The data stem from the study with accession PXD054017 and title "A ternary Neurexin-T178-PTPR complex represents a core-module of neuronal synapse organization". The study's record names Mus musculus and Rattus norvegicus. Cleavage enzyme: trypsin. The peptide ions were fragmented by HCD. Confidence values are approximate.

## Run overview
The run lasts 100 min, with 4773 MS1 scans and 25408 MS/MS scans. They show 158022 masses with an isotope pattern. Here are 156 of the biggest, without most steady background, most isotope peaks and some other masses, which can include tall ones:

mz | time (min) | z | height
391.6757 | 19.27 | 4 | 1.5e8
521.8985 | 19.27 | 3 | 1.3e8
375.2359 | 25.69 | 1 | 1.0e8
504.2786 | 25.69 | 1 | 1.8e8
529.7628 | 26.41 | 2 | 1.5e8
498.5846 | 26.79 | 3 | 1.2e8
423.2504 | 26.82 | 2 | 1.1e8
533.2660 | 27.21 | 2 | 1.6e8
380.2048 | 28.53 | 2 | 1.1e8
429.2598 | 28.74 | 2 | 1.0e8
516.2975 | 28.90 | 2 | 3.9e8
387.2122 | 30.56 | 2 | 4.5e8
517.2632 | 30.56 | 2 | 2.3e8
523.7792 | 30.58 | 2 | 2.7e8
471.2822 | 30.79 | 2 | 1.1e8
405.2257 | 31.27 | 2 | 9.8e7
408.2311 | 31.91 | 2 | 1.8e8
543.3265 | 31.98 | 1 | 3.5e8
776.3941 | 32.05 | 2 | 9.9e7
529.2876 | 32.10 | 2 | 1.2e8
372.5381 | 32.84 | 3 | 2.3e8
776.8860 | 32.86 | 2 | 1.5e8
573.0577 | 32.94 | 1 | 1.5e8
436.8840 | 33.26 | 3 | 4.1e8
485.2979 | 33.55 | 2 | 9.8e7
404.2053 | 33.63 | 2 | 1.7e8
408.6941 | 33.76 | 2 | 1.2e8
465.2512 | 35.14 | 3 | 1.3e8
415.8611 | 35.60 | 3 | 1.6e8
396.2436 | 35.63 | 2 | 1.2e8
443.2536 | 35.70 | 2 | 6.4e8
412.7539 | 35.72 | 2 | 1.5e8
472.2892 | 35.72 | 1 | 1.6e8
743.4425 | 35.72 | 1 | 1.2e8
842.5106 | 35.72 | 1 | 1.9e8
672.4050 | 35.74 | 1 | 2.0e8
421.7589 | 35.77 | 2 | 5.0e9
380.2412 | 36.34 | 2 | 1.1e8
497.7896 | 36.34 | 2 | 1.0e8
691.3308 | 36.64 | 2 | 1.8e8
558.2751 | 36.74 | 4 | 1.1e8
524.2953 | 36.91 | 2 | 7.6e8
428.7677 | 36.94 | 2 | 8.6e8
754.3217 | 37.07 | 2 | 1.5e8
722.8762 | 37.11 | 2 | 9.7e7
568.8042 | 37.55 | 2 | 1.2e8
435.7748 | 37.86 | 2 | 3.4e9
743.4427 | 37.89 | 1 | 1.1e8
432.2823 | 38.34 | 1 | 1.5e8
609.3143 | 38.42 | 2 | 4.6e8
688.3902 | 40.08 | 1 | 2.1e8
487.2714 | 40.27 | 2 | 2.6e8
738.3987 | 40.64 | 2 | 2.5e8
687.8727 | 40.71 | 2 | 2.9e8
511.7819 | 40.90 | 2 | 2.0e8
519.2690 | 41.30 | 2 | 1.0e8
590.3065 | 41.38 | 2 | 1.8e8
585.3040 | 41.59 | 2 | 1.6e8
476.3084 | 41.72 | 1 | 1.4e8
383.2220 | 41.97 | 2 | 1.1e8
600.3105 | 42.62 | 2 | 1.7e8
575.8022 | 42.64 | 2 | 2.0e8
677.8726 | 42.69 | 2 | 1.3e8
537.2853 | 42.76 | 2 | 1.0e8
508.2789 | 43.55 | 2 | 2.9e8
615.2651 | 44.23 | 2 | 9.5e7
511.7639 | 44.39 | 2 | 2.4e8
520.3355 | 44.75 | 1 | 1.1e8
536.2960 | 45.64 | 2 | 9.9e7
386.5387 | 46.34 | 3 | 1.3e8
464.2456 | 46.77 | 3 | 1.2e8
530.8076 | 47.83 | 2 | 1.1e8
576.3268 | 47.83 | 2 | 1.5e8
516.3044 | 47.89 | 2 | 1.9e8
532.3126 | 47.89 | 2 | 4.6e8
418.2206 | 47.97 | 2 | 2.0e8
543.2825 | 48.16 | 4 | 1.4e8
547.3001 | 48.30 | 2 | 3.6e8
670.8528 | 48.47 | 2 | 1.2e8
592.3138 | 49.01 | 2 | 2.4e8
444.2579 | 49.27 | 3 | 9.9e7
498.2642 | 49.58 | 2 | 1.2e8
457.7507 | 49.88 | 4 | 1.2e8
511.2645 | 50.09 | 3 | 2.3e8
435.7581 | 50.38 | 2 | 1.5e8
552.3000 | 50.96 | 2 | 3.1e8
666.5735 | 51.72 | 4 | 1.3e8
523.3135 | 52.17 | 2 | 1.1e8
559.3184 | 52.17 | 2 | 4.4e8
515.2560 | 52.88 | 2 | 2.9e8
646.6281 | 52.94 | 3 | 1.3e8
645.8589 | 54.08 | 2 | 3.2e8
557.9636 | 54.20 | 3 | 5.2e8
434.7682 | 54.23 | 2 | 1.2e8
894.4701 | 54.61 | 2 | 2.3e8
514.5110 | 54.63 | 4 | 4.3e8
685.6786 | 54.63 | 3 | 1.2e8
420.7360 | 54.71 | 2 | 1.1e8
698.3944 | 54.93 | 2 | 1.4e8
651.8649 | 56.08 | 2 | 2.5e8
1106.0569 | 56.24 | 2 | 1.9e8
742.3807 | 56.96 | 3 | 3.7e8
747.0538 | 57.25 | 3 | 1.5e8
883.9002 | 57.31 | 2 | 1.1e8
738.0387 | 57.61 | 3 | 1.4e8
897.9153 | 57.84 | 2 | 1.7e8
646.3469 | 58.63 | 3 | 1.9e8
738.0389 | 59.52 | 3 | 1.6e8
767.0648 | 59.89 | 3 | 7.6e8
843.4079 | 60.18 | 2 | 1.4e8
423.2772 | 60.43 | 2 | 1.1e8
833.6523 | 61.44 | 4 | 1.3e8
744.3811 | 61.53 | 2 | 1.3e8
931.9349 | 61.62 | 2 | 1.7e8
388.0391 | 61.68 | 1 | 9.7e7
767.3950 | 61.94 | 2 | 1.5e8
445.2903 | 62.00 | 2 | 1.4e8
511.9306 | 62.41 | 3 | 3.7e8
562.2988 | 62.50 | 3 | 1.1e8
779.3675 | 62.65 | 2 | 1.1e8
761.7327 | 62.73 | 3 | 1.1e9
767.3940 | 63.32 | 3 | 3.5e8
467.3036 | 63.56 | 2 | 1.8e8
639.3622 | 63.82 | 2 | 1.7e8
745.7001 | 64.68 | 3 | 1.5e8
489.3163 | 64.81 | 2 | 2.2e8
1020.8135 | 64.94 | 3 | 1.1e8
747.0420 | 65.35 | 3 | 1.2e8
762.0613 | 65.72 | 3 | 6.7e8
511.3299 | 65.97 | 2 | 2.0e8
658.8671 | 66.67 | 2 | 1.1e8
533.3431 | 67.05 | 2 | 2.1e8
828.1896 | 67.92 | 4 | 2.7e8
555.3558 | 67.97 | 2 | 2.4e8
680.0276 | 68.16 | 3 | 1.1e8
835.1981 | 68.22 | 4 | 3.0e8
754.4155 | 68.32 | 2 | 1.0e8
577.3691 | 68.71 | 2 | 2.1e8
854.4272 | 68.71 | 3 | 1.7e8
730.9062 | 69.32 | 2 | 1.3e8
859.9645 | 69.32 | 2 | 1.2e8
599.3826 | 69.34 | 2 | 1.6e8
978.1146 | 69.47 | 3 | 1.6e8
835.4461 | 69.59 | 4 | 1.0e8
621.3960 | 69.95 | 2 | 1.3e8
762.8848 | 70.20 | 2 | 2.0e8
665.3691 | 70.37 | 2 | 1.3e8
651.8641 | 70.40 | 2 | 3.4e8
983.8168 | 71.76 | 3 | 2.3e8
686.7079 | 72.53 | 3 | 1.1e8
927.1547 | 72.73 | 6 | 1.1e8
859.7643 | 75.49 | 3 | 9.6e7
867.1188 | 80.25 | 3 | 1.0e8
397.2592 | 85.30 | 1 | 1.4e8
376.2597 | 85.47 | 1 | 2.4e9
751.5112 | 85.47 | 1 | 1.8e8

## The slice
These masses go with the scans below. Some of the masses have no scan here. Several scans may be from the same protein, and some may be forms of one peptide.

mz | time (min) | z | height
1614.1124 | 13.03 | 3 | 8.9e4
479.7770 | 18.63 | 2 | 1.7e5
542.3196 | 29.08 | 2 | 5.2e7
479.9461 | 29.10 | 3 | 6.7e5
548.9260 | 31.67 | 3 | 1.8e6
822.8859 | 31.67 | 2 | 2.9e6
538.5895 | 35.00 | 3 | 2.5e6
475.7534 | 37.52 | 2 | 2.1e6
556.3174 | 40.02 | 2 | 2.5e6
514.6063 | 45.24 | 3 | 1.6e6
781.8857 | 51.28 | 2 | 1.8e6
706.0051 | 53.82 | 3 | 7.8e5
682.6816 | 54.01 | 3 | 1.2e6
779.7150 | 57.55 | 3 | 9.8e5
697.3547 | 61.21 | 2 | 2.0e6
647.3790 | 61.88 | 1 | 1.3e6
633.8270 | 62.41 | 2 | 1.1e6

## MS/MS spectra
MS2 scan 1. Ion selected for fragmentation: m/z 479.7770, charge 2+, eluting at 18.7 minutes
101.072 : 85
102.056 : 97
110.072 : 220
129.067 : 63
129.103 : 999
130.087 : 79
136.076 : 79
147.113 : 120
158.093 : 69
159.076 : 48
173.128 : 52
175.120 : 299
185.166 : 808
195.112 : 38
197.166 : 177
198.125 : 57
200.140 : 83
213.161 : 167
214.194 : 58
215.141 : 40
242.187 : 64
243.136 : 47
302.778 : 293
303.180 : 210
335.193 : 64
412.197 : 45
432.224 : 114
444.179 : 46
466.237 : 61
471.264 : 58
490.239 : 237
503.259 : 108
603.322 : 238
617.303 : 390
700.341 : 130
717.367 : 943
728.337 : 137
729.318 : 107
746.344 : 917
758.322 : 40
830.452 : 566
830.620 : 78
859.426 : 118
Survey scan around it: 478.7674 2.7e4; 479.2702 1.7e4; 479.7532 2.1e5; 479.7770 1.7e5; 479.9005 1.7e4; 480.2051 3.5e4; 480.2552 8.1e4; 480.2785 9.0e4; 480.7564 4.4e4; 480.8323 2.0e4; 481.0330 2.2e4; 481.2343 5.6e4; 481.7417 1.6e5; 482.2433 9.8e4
Peptide call: KINLSNNR (0.99)
Interpreted peaks:
y(1)-NH3 158.09
y(1) 175.12
a(2) 214.19
b(2) 242.19
precursor-NH3^2 471.26
y(4) 490.24
y(5) 603.32
y(6)-NH3 700.34
y(6) 717.37
y(7) 830.45
Likely also present: VLENAEGAR/2 at m/z 479.75, with b(2) 213.16, y(3) 303.18, y(4) 432.22, y(5) 503.26, y(6) 617.30, y(7) 746.34, y(8) 859.43

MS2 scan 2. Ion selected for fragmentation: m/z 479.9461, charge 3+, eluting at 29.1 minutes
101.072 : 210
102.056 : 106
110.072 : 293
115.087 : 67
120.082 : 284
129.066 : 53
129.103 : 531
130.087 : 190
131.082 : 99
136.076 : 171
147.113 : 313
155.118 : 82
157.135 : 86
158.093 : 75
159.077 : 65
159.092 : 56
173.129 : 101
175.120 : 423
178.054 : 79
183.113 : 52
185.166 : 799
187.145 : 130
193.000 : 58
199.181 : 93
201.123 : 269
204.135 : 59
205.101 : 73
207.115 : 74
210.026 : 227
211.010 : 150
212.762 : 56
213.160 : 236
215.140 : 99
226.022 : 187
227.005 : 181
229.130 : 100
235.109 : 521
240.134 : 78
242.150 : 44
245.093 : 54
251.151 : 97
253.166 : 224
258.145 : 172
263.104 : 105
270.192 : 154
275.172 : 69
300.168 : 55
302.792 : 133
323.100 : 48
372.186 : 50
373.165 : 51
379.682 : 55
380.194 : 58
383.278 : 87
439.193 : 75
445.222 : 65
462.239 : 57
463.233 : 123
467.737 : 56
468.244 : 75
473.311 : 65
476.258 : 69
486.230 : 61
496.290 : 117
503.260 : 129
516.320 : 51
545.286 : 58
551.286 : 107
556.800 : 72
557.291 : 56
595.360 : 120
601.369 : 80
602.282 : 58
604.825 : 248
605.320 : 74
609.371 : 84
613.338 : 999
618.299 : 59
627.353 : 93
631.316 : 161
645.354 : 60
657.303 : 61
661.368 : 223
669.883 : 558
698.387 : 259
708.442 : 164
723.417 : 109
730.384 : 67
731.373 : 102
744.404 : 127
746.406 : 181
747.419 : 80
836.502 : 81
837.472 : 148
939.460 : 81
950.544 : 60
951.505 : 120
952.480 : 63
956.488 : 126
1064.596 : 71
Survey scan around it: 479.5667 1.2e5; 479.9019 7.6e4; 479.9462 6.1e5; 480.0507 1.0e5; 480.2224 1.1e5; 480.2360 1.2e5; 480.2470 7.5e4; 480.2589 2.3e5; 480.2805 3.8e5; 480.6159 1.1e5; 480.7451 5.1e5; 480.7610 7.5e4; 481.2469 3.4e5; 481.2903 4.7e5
Peptide call: VLIRPEVQNNQK (0.99)
Interpreted peaks:
Imm-Q 101.07
Imm-E 102.06
y(1)-H2O 129.10
y(1)-NH3 130.09
y(1) 147.11
a(2) 185.17
b(2) 213.16
y(2)-NH3 258.15
y(2) 275.17
y(3)-NH3 372.19
internal-LIR 383.28
y(4)-NH3 486.23
internal-IRPE 496.29
y(4) 503.26
y(9)^2 556.80
y(10)-NH3^2 604.83
y(10)^2 613.34
y(5) 631.32
y(11)-NH3^2 661.37
y(11)^2 669.88
b(6) 708.44
y(6) 730.38
y(8)-NH3 939.46
y(8) 956.49

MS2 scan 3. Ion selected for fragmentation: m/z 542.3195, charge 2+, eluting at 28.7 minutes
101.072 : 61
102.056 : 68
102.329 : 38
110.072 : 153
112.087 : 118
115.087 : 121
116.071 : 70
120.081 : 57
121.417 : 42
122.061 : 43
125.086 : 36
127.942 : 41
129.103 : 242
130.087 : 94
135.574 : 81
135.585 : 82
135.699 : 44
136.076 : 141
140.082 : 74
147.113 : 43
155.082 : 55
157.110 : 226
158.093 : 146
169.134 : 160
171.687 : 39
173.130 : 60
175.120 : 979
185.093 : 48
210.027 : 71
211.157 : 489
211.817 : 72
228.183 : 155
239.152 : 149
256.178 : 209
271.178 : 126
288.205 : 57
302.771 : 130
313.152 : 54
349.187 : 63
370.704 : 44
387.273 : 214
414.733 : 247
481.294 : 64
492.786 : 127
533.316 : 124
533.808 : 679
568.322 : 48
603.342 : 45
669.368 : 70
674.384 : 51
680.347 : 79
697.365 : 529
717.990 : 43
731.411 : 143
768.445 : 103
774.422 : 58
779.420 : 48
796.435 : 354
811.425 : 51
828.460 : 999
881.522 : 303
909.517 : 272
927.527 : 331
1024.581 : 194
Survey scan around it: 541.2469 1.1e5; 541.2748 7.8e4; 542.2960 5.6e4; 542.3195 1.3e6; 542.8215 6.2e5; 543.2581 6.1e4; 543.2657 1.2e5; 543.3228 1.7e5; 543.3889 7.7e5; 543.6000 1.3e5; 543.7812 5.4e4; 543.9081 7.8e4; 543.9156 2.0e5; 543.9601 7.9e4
Peptide call: RVPGASEVIR (0.99)
Interpreted peaks:
Imm-E 102.06
Imm-R-NH3 112.09
internal-PG 155.08
y(1)-H2O 157.11
y(1)-NH3 158.09
y(1) 175.12
a(2) 228.18
b(2)-NH3 239.15
b(2) 256.18
y(2)-NH3 271.18
y(2) 288.21
internal-PGAS 313.15
b(7)^2 349.19
y(3) 387.27
y(8)^2 414.73
b(5) 481.29
precursor-H2O^2 533.32
precursor-NH3^2 533.81
b(6) 568.32
a(7) 669.37
y(6) 674.38
b(7) 697.37
y(7) 731.41
a(8) 768.45
b(8) 796.44
y(8) 828.46
a(9) 881.52
b(9) 909.52
y(9) 927.53

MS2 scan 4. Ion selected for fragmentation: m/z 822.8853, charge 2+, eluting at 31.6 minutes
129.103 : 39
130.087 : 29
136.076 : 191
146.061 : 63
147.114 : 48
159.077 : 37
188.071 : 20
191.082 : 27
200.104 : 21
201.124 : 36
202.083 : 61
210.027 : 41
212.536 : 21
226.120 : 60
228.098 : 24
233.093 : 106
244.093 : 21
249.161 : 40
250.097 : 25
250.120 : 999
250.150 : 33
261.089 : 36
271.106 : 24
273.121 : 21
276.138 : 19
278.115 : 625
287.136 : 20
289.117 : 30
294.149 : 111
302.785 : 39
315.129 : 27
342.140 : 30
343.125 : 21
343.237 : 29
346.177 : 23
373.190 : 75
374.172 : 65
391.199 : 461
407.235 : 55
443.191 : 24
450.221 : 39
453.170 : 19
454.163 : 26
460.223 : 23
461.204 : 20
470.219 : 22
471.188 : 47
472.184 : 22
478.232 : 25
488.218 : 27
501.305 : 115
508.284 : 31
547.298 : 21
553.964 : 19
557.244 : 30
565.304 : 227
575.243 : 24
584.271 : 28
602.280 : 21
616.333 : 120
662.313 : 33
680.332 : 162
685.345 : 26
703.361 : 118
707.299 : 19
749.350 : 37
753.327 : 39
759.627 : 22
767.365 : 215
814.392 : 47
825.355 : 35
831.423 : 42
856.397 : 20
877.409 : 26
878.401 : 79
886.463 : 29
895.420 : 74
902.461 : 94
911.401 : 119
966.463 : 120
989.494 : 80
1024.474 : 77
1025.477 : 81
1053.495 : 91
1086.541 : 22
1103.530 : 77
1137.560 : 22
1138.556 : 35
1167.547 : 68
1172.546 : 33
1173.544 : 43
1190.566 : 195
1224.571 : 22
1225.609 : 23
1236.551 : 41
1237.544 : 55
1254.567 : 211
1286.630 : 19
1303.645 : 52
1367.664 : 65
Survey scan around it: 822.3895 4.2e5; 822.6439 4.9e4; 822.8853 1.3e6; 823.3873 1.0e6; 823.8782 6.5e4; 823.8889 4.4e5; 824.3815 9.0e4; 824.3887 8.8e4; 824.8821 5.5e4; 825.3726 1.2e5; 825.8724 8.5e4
Peptide call: NYISNSAQSN(deam)GTLM(ox)K (0.99)
Interpreted peaks:
y(1)-H2O 129.10
y(1)-NH3 130.09
Imm-Y 136.08
y(1) 147.11
internal-SA 159.08
internal-AQ 200.10
internal-IS 201.12
internal-SN 202.08
a(2) 250.12
b(2)-NH3 261.09
internal-SNS-H2O 271.11
internal-NSA 273.12
y(2)-H2O 276.14
b(2) 278.12
internal-SAQ 287.14
internal-SNS 289.12
y(2) 294.15
y(3)-CH4SO 343.24
b(3)-H2O 373.19
b(3)-NH3 374.17
b(3) 391.20
y(3) 407.24
b(4)-H2O 460.22
b(4)-NH3 461.20
b(4) 478.23
y(5)-CH4SO 501.31
y(4) 508.28
y(5)-H2O 547.30
y(5) 565.30
b(5)-NH3 575.24
y(11)^2 584.27
y(6)-CH4SO 616.33
y(6) 680.33
y(7)-CH4SO 703.36
y(7)-H2O 749.35
y(7) 767.37
y(8)-CH4SO 831.42
y(8)-H2O 877.41
b(8) 878.40
y(8) 895.42
y(9)-CH4SO 902.46
y(9) 966.46
y(10)-CH4SO 989.49
y(10) 1053.50
y(11) 1167.55
y(12)-CH4SO 1190.57
y(12)-H2O 1236.55
y(12)-NH3 1237.54
y(12) 1254.57
y(13) 1367.66

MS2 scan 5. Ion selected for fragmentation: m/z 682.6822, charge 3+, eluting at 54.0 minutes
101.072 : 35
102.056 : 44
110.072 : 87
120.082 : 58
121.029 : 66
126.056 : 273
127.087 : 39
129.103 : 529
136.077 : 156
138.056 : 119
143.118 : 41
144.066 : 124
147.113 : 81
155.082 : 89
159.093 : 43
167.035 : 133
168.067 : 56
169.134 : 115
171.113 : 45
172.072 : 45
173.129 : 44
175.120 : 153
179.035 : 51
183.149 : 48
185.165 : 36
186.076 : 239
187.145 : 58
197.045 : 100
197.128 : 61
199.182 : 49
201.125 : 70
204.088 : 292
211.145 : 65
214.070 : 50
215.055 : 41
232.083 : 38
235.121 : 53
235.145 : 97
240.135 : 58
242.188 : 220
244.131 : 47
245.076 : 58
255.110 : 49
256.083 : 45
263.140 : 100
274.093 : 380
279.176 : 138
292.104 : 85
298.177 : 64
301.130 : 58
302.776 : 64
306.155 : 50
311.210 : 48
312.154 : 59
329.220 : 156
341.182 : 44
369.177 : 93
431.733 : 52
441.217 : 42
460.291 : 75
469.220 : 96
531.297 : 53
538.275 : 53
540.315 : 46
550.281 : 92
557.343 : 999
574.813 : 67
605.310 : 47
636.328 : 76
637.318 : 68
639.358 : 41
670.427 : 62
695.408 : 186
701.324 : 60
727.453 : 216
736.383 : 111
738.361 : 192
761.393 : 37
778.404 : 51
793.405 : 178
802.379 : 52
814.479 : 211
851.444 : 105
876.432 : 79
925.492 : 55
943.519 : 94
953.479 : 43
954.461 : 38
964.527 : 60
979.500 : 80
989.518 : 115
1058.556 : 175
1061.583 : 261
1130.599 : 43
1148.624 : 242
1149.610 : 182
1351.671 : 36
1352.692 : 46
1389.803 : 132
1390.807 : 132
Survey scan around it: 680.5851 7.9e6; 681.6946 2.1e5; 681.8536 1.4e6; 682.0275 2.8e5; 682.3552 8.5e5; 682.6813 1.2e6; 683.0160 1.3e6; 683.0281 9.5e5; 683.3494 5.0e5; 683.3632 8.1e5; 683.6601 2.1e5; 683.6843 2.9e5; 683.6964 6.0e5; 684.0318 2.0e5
Peptide call: LKSPLITSPMFR, carrying O-linked sugar of composition HexNAc1Hex1NeuAc1 (+656.228 Da) at an undetermined site (0.90)
Interpreted peaks:
Imm-F 120.08
ox HexNAc fragment 138.06
ox HexNAc fragment 144.07
ox HexNAc-2H2O 168.07
y(1) 175.12
ox HexNAc-H2O 186.08
ox HexNAc 204.09
b(2) 242.19
ox NeuAc-H2O 274.09
ox NeuAc 292.10
internal-SPL 298.18
b(3)-H2O 311.21
b(3) 329.22
b(9)-H2O^2 460.29
y(9)^2 531.30
y(4) 550.28
y(10)^2 574.81
y(5) 637.32
Y0^2 695.41
y(6) 738.36
y(7) 851.44
y(8) 964.53
y(9) 1061.58
y(10)-H2O 1130.60
y(10) 1148.62
Y0 1389.80
Y0+i 1390.81

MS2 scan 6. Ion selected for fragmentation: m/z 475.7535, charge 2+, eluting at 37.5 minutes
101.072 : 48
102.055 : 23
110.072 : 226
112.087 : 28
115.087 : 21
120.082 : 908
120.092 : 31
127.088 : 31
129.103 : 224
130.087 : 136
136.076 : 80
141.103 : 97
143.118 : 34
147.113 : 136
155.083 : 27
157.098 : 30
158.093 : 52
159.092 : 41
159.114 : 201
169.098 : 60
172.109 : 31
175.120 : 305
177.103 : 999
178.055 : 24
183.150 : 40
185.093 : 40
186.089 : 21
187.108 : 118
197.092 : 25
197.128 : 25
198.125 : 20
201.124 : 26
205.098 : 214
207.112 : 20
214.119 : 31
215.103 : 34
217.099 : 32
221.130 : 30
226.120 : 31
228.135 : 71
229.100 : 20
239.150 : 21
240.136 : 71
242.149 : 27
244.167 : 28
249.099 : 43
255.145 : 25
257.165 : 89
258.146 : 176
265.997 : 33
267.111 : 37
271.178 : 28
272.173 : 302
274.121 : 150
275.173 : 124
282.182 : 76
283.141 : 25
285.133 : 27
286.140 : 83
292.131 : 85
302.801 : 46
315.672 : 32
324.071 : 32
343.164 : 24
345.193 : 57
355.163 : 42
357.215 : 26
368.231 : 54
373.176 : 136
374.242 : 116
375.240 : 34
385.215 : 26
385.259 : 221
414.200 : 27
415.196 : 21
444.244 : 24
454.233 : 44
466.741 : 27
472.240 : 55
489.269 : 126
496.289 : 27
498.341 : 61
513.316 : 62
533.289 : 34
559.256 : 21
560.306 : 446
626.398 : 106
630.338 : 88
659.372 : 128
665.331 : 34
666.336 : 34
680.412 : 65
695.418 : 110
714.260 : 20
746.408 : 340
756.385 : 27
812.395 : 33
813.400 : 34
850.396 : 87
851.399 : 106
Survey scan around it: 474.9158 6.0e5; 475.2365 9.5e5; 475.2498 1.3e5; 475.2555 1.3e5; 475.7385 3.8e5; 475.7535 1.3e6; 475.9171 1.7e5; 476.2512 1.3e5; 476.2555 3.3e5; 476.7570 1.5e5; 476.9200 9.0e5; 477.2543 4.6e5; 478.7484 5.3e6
Peptide call: GFSVADVQK (0.99)
Interpreted peaks:
Imm-Q 101.07
Imm-F 120.08
y(1)-H2O 129.10
y(1)-NH3 130.09
y(1) 147.11
internal-SV-CO 159.11
internal-SV-H2O 169.10
a(2) 177.10
internal-SV 187.11
b(2) 205.10
internal-DV 215.10
internal-VQ 228.14
y(2)-NH3 258.15
b(3)-H2O 274.12
y(2) 275.17
internal-VAD 286.14
b(3) 292.13
internal-DVQ 343.16
y(3)-NH3 357.22
internal-SVAD 373.18
y(3) 374.24
internal-ADVQ 414.20
y(4)-NH3 472.24
y(4) 489.27
b(6)-H2O 559.26
y(5) 560.31
y(6) 659.37
y(7) 746.41

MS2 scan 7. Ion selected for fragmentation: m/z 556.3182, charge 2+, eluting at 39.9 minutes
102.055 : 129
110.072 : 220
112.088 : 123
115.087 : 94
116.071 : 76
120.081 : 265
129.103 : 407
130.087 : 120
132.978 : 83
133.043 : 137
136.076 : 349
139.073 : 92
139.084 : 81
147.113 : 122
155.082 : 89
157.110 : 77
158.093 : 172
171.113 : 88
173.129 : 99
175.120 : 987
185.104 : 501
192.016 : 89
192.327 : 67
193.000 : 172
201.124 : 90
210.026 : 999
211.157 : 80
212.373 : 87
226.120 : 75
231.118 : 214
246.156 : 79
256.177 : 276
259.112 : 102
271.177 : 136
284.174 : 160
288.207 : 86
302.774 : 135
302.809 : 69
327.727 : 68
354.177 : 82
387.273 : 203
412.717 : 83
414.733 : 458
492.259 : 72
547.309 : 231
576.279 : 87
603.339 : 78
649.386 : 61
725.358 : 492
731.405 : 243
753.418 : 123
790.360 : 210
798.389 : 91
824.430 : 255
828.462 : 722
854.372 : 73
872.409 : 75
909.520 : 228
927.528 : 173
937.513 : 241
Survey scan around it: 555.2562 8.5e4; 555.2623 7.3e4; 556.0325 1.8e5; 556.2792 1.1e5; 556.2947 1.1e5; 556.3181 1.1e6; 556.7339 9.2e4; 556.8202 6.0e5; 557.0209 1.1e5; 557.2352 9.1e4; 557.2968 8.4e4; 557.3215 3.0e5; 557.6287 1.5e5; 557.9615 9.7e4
Relative to scan 3, the neutral mass is about 28.00 Da heavier. The peaks in common include that scan's y(1), y(2), y(3), y(7), y(8), y(8)^2 and y(9). Moved by the same mass: that scan's b(2) to 284.17, b(7) to 725.36, b(8) to 824.43, b(9) to 937.51.
Peptide call: (fo)-RVPGASEVIR (0.85)
Interpreted peaks:
Imm-E 102.06
Imm-R-NH3 112.09
internal-PG 155.08
a(1) 157.11
y(1)-NH3 158.09
y(1) 175.12
b(1) 185.10
internal-PGA 226.12
a(2) 256.18
y(2)-NH3 271.18
b(2) 284.17
y(2) 288.21
b(7)-H2O^2 354.18
y(3) 387.27
b(8)^2 412.72
y(8)^2 414.73
b(5)-NH3 492.26
precursor-H2O^2 547.31
y(5) 603.34
b(7) 725.36
y(7) 731.41
b(8) 824.43
y(8) 828.46
y(9)-H2O 909.52
y(9) 927.53
b(9) 937.51

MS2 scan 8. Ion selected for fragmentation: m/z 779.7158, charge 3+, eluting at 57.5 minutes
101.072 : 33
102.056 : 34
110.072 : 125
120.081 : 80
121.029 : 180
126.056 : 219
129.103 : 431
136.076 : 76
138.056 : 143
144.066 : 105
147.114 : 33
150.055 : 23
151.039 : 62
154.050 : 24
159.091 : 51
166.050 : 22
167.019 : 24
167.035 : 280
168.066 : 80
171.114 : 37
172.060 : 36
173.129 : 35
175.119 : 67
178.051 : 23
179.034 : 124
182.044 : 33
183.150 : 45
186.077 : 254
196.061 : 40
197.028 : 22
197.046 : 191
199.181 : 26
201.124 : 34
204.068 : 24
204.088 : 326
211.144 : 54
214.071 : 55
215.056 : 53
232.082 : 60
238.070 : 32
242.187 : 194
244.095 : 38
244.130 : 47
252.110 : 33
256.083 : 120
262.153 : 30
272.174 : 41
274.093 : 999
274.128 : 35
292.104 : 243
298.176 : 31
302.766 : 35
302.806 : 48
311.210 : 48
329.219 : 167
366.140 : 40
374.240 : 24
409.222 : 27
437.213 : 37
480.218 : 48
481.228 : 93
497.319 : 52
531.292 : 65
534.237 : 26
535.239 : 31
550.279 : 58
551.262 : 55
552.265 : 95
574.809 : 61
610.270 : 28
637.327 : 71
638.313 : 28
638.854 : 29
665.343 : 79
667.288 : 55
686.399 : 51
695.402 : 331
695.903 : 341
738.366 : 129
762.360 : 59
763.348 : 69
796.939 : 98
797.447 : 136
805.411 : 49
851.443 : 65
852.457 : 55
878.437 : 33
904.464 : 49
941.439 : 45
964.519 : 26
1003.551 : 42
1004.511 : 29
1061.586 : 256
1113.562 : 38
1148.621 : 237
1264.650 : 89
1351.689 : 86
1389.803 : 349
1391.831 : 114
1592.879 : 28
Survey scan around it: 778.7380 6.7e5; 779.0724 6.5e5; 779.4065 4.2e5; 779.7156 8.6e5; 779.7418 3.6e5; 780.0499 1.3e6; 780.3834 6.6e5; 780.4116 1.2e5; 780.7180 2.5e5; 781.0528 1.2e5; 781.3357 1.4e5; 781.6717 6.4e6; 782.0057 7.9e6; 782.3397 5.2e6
Peptide call: LKSPLITSPMFR, carrying O-linked sugar of composition HexNAc1Hex1NeuAc2 (+947.323 Da) at an undetermined site (0.90)
Interpreted peaks:
Imm-F 120.08
ox HexNAc fragment 138.06
ox HexNAc fragment 144.07
ox HexNAc-2H2O 168.07
y(1) 175.12
internal-PL-CO 183.15
ox HexNAc-H2O 186.08
ox HexNAc 204.09
internal-PL 211.14
b(2) 242.19
ox NeuAc-H2O 274.09
ox NeuAc 292.10
internal-SPL 298.18
b(3)-H2O 311.21
b(3) 329.22
ox HexHexNAc 366.14
y(9)^2 531.29
y(4) 550.28
y(10)^2 574.81
y(11)^2 638.85
Y0^2 695.40
Y0^2+i 695.90
y(6) 738.37
Y1^2 796.94
Y1^2+i 797.45
y(7) 851.44
y(8) 964.52
y(9) 1061.59
y(10) 1148.62
Y0 1389.80
Y1 1592.88

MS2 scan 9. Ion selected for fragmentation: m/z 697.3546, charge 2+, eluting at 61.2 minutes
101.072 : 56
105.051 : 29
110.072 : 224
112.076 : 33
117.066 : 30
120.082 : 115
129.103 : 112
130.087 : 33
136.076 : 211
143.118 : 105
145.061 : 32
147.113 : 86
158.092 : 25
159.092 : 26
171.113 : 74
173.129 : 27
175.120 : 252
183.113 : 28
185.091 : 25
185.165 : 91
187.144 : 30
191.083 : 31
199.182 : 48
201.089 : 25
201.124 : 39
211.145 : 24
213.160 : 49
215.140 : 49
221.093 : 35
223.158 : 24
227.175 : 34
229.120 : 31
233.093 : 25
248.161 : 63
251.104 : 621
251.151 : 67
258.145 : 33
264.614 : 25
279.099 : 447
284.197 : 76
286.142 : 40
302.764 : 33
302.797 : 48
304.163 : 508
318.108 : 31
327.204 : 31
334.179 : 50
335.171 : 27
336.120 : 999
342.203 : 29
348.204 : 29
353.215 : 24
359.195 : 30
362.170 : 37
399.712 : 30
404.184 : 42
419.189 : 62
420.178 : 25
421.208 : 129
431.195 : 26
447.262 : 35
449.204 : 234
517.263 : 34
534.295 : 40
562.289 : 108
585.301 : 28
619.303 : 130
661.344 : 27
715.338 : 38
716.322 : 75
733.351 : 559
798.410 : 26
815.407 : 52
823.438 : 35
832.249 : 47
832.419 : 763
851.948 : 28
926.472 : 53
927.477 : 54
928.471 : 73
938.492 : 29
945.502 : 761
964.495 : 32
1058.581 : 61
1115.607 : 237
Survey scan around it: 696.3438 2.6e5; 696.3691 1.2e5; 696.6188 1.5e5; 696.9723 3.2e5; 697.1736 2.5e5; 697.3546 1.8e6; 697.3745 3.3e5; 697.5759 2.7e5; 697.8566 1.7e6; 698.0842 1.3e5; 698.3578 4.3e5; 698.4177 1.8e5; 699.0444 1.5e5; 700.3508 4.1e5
Peptide call: DYGLLVNSLDER (0.99)
Interpreted peaks:
Imm-Y 136.08
internal-GL-CO 143.12
y(1)-NH3 158.09
internal-GL 171.11
internal-SL-CO 173.13
y(1) 175.12
internal-SL-H2O 183.11
internal-LV-CO 185.17
internal-LL-CO 199.18
internal-SL 201.12
internal-LV 213.16
internal-YG 221.09
internal-LL 227.18
internal-LD 229.12
a(2) 251.10
b(2) 279.10
internal-GLL 284.20
y(2) 304.16
b(3)-H2O 318.11
internal-LVN 327.20
internal-YGL 334.18
b(3) 336.12
y(3) 419.19
a(4) 421.21
b(4)-H2O 431.20
internal-YGLL 447.26
b(4) 449.20
a(5) 534.30
b(5) 562.29
y(5) 619.30
y(6)-H2O 715.34
y(6)-NH3 716.32
y(6) 733.35
y(7) 832.42
y(8)-NH3 928.47
y(8) 945.50
y(9) 1058.58
y(10) 1115.61

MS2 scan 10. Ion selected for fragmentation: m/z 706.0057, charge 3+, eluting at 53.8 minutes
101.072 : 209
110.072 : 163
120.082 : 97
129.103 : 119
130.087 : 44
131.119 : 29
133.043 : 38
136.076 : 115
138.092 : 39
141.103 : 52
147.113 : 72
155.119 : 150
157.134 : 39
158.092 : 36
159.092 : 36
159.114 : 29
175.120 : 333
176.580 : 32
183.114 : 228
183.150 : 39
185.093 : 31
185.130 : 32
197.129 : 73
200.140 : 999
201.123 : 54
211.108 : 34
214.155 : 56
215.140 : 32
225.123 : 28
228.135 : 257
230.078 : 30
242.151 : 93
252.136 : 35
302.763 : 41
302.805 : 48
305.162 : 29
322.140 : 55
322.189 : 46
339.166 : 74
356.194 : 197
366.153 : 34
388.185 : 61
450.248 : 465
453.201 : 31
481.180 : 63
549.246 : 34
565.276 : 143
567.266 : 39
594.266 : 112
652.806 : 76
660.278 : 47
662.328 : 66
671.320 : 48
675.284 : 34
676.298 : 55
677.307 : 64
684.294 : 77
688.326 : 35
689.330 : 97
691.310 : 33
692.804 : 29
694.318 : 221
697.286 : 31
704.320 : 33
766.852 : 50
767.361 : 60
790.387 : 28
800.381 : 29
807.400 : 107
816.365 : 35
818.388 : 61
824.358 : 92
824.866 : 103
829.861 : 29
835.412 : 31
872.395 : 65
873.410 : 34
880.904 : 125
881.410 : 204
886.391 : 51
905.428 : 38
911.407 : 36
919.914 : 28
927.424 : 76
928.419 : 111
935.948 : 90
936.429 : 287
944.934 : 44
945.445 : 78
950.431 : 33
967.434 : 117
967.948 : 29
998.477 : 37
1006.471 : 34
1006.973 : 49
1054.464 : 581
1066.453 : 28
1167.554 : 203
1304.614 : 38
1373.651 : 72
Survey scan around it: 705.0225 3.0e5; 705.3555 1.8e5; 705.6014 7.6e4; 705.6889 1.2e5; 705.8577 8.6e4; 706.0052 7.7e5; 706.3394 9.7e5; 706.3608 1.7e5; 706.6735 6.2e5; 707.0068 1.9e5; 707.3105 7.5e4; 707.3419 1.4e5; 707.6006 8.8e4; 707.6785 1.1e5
Peptide call: NLQLDNNHISC(cam)IEDGAFR (0.99)
Interpreted peaks:
Imm-Q 101.07
Imm-H 110.07
Imm-F 120.08
Imm-C(cam) 133.04
y(1)-NH3 158.09
y(1) 175.12
internal-IS-H2O 183.11
a(2) 200.14
internal-IS 201.12
b(2)-NH3 211.11
internal-LQ-CO 214.16
b(2) 228.14
internal-DN 230.08
internal-LQ 242.15
y(2)-NH3 305.16
y(2) 322.19
b(3)-NH3 339.17
b(3) 356.19
internal-NNH 366.15
y(4) 450.25
internal-DNNH 481.18
y(5) 565.28
y(11)^2 652.81
y(6) 694.32
y(13)^2 766.85
b(13)-H2O^2 767.36
y(7) 807.40
y(14)^2 824.36
b(14)-H2O^2 824.87
y(15)-NH3^2 872.40
y(15)^2 880.90
y(15)^2+i 881.41
y(16)-NH3^2 936.43
y(16)^2 944.93
y(8) 967.43
y(9) 1054.46
y(10) 1167.55
y(11) 1304.61

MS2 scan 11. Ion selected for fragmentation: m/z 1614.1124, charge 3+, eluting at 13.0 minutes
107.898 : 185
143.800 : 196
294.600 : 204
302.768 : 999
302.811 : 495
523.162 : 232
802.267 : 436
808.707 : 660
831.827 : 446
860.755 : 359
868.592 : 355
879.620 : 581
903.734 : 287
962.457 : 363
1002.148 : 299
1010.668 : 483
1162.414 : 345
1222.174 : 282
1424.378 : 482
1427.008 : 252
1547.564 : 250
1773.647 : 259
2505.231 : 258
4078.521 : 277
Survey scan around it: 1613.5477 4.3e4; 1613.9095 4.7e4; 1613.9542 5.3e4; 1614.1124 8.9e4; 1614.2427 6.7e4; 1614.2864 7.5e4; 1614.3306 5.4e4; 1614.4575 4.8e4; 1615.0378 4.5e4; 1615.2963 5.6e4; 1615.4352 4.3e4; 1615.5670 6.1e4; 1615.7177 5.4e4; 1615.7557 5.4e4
Peptide call: unknown

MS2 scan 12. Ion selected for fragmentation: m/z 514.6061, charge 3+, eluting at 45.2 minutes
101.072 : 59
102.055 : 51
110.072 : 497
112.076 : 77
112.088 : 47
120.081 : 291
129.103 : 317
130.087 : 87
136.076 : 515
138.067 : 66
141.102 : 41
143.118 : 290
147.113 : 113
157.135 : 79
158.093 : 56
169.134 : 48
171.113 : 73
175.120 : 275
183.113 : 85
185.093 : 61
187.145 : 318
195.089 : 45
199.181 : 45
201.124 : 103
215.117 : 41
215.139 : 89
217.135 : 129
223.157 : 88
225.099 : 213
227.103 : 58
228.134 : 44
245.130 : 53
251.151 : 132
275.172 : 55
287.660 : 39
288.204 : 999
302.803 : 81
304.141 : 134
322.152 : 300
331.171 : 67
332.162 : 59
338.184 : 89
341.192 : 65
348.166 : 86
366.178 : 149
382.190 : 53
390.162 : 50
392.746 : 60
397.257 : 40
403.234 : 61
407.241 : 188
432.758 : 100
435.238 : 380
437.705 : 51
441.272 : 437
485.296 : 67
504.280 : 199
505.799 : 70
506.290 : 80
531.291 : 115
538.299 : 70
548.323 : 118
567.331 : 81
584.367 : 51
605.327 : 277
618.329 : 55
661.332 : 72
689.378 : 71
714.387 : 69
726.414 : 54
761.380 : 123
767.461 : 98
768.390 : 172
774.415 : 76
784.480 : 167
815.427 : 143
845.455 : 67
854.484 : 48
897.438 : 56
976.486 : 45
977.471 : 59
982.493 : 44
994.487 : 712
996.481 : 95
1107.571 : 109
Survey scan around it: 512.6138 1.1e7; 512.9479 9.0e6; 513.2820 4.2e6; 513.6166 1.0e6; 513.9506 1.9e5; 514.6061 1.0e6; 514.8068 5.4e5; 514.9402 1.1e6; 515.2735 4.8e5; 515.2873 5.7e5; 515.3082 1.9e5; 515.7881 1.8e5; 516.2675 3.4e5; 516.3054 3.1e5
Peptide call: IPSHLPEYTTDLR (0.99)
Interpreted peaks:
Imm-E 102.06
Imm-H 110.07
Imm-R-NH3 112.09
Imm-Y 136.08
y(1)-NH3 158.09
y(1) 175.12
internal-PS 185.09
internal-HL-CO 223.16
internal-SH 225.10
internal-PE 227.10
internal-HL 251.15
y(2) 288.20
internal-PSH-H2O 304.14
internal-PSH 322.15
internal-SHL 338.18
y(3) 403.23
a(4) 407.24
b(4) 435.24
y(4) 504.28
b(5) 548.32
y(5) 605.33
internal-PSHLPE 661.33
y(6) 768.39
b(7) 774.42
y(7) 897.44
y(8)-H2O 976.49
y(8)-NH3 977.47
y(8) 994.49
y(9) 1107.57

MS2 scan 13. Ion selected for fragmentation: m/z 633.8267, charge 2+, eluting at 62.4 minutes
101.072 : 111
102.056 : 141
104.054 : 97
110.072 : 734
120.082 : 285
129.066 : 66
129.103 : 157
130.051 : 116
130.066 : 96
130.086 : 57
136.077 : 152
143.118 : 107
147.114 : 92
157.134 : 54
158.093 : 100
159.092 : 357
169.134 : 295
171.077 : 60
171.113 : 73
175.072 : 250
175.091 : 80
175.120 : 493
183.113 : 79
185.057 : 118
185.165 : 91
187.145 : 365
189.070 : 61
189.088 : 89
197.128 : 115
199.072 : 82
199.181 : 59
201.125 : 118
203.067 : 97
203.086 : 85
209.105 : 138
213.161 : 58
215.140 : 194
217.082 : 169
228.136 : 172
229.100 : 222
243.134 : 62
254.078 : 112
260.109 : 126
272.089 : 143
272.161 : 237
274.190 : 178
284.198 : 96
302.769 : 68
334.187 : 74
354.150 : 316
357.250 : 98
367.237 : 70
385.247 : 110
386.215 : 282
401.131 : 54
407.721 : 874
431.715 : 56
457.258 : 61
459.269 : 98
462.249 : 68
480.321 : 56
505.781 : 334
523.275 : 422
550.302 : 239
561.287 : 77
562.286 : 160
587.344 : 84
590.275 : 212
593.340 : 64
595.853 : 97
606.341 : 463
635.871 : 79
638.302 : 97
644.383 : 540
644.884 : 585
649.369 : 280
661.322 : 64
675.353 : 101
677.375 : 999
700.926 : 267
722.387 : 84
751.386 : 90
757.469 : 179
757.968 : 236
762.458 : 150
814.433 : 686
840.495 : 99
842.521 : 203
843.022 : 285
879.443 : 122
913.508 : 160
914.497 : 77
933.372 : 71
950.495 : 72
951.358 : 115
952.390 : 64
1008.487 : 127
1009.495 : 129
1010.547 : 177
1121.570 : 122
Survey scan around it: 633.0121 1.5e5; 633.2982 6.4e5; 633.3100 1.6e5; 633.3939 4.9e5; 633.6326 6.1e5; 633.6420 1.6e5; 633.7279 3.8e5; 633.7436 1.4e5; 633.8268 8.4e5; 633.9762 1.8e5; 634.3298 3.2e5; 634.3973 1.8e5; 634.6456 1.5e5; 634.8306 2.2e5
Peptide call: C(pyrocam)IPVHAFNGLR (0.75)
Interpreted peaks:
Imm-H 110.07
Imm-F 120.08
y(1)-NH3 158.09
y(1) 175.12
a(2) 229.10
internal-PVH 334.19
b(3) 354.15
y(7)^2 407.72
y(8)^2 457.26
y(4) 459.27
y(9)^2 505.78
a(5) 562.29
b(5) 590.28
y(5) 606.34
b(6) 661.32
y(6) 677.38
y(7) 814.43
y(8) 913.51
y(9) 1010.55

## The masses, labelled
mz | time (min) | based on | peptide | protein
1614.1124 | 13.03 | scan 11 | not assigned | -
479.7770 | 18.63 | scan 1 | KINLSNNR | Slit3
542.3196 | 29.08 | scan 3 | RVPGASEVIR | Nrxn3
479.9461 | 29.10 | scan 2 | VLIRPEVQNNQK | Plekha5
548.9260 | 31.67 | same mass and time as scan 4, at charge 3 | NYISNSAQSN(deam)GTLM(ox)K | Nrxn3
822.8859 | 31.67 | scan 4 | NYISNSAQSN(deam)GTLM(ox)K | Nrxn3
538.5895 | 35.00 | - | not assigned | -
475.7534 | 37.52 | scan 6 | GFSVADVQK | Slit3
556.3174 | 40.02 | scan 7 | (fo)-RVPGASEVIR | Nrxn3
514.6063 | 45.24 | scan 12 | IPSHLPEYTTDLR | Slit3
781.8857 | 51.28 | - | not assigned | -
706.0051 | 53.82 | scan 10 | NLQLDNNHISC(cam)IEDGAFR | Slit3
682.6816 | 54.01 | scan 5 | LKSPLITSPMFR, carrying O-linked sugar of composition HexNAc1Hex1NeuAc1 (+656.228 Da) at an undetermined site | Nrxn3
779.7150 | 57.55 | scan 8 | LKSPLITSPMFR with O-linked sugar of composition HexNAc1Hex1NeuAc2 (+947.323 Da) (unlocalised) | Nrxn3
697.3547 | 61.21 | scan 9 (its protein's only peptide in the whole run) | DYGLLVNSLDER | Tmem132e (rests on one peptide)
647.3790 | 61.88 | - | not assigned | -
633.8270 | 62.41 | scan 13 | C(pyrocam)IPVHAFNGLR (uncertain) | Slit3, if the peptide is right

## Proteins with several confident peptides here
- Scans 1, 6, 10 and 12: 4 peptides of Slit homolog 3 protein (Slit3, O88280, Rattus norvegicus). These scans cover residues 161-178, 250-258, 526-538 and 561-568 of its 1523 residues. Scan 13 may belong here too.
- Scans 3, 4, 5, 7 and 8: 3 peptides of Neurexin-3 (Nrxn3, Q6P9K9, Mus musculus). These scans cover residues 1456-1467, 1481-1490 and 1535-1549 of its 1571 residues.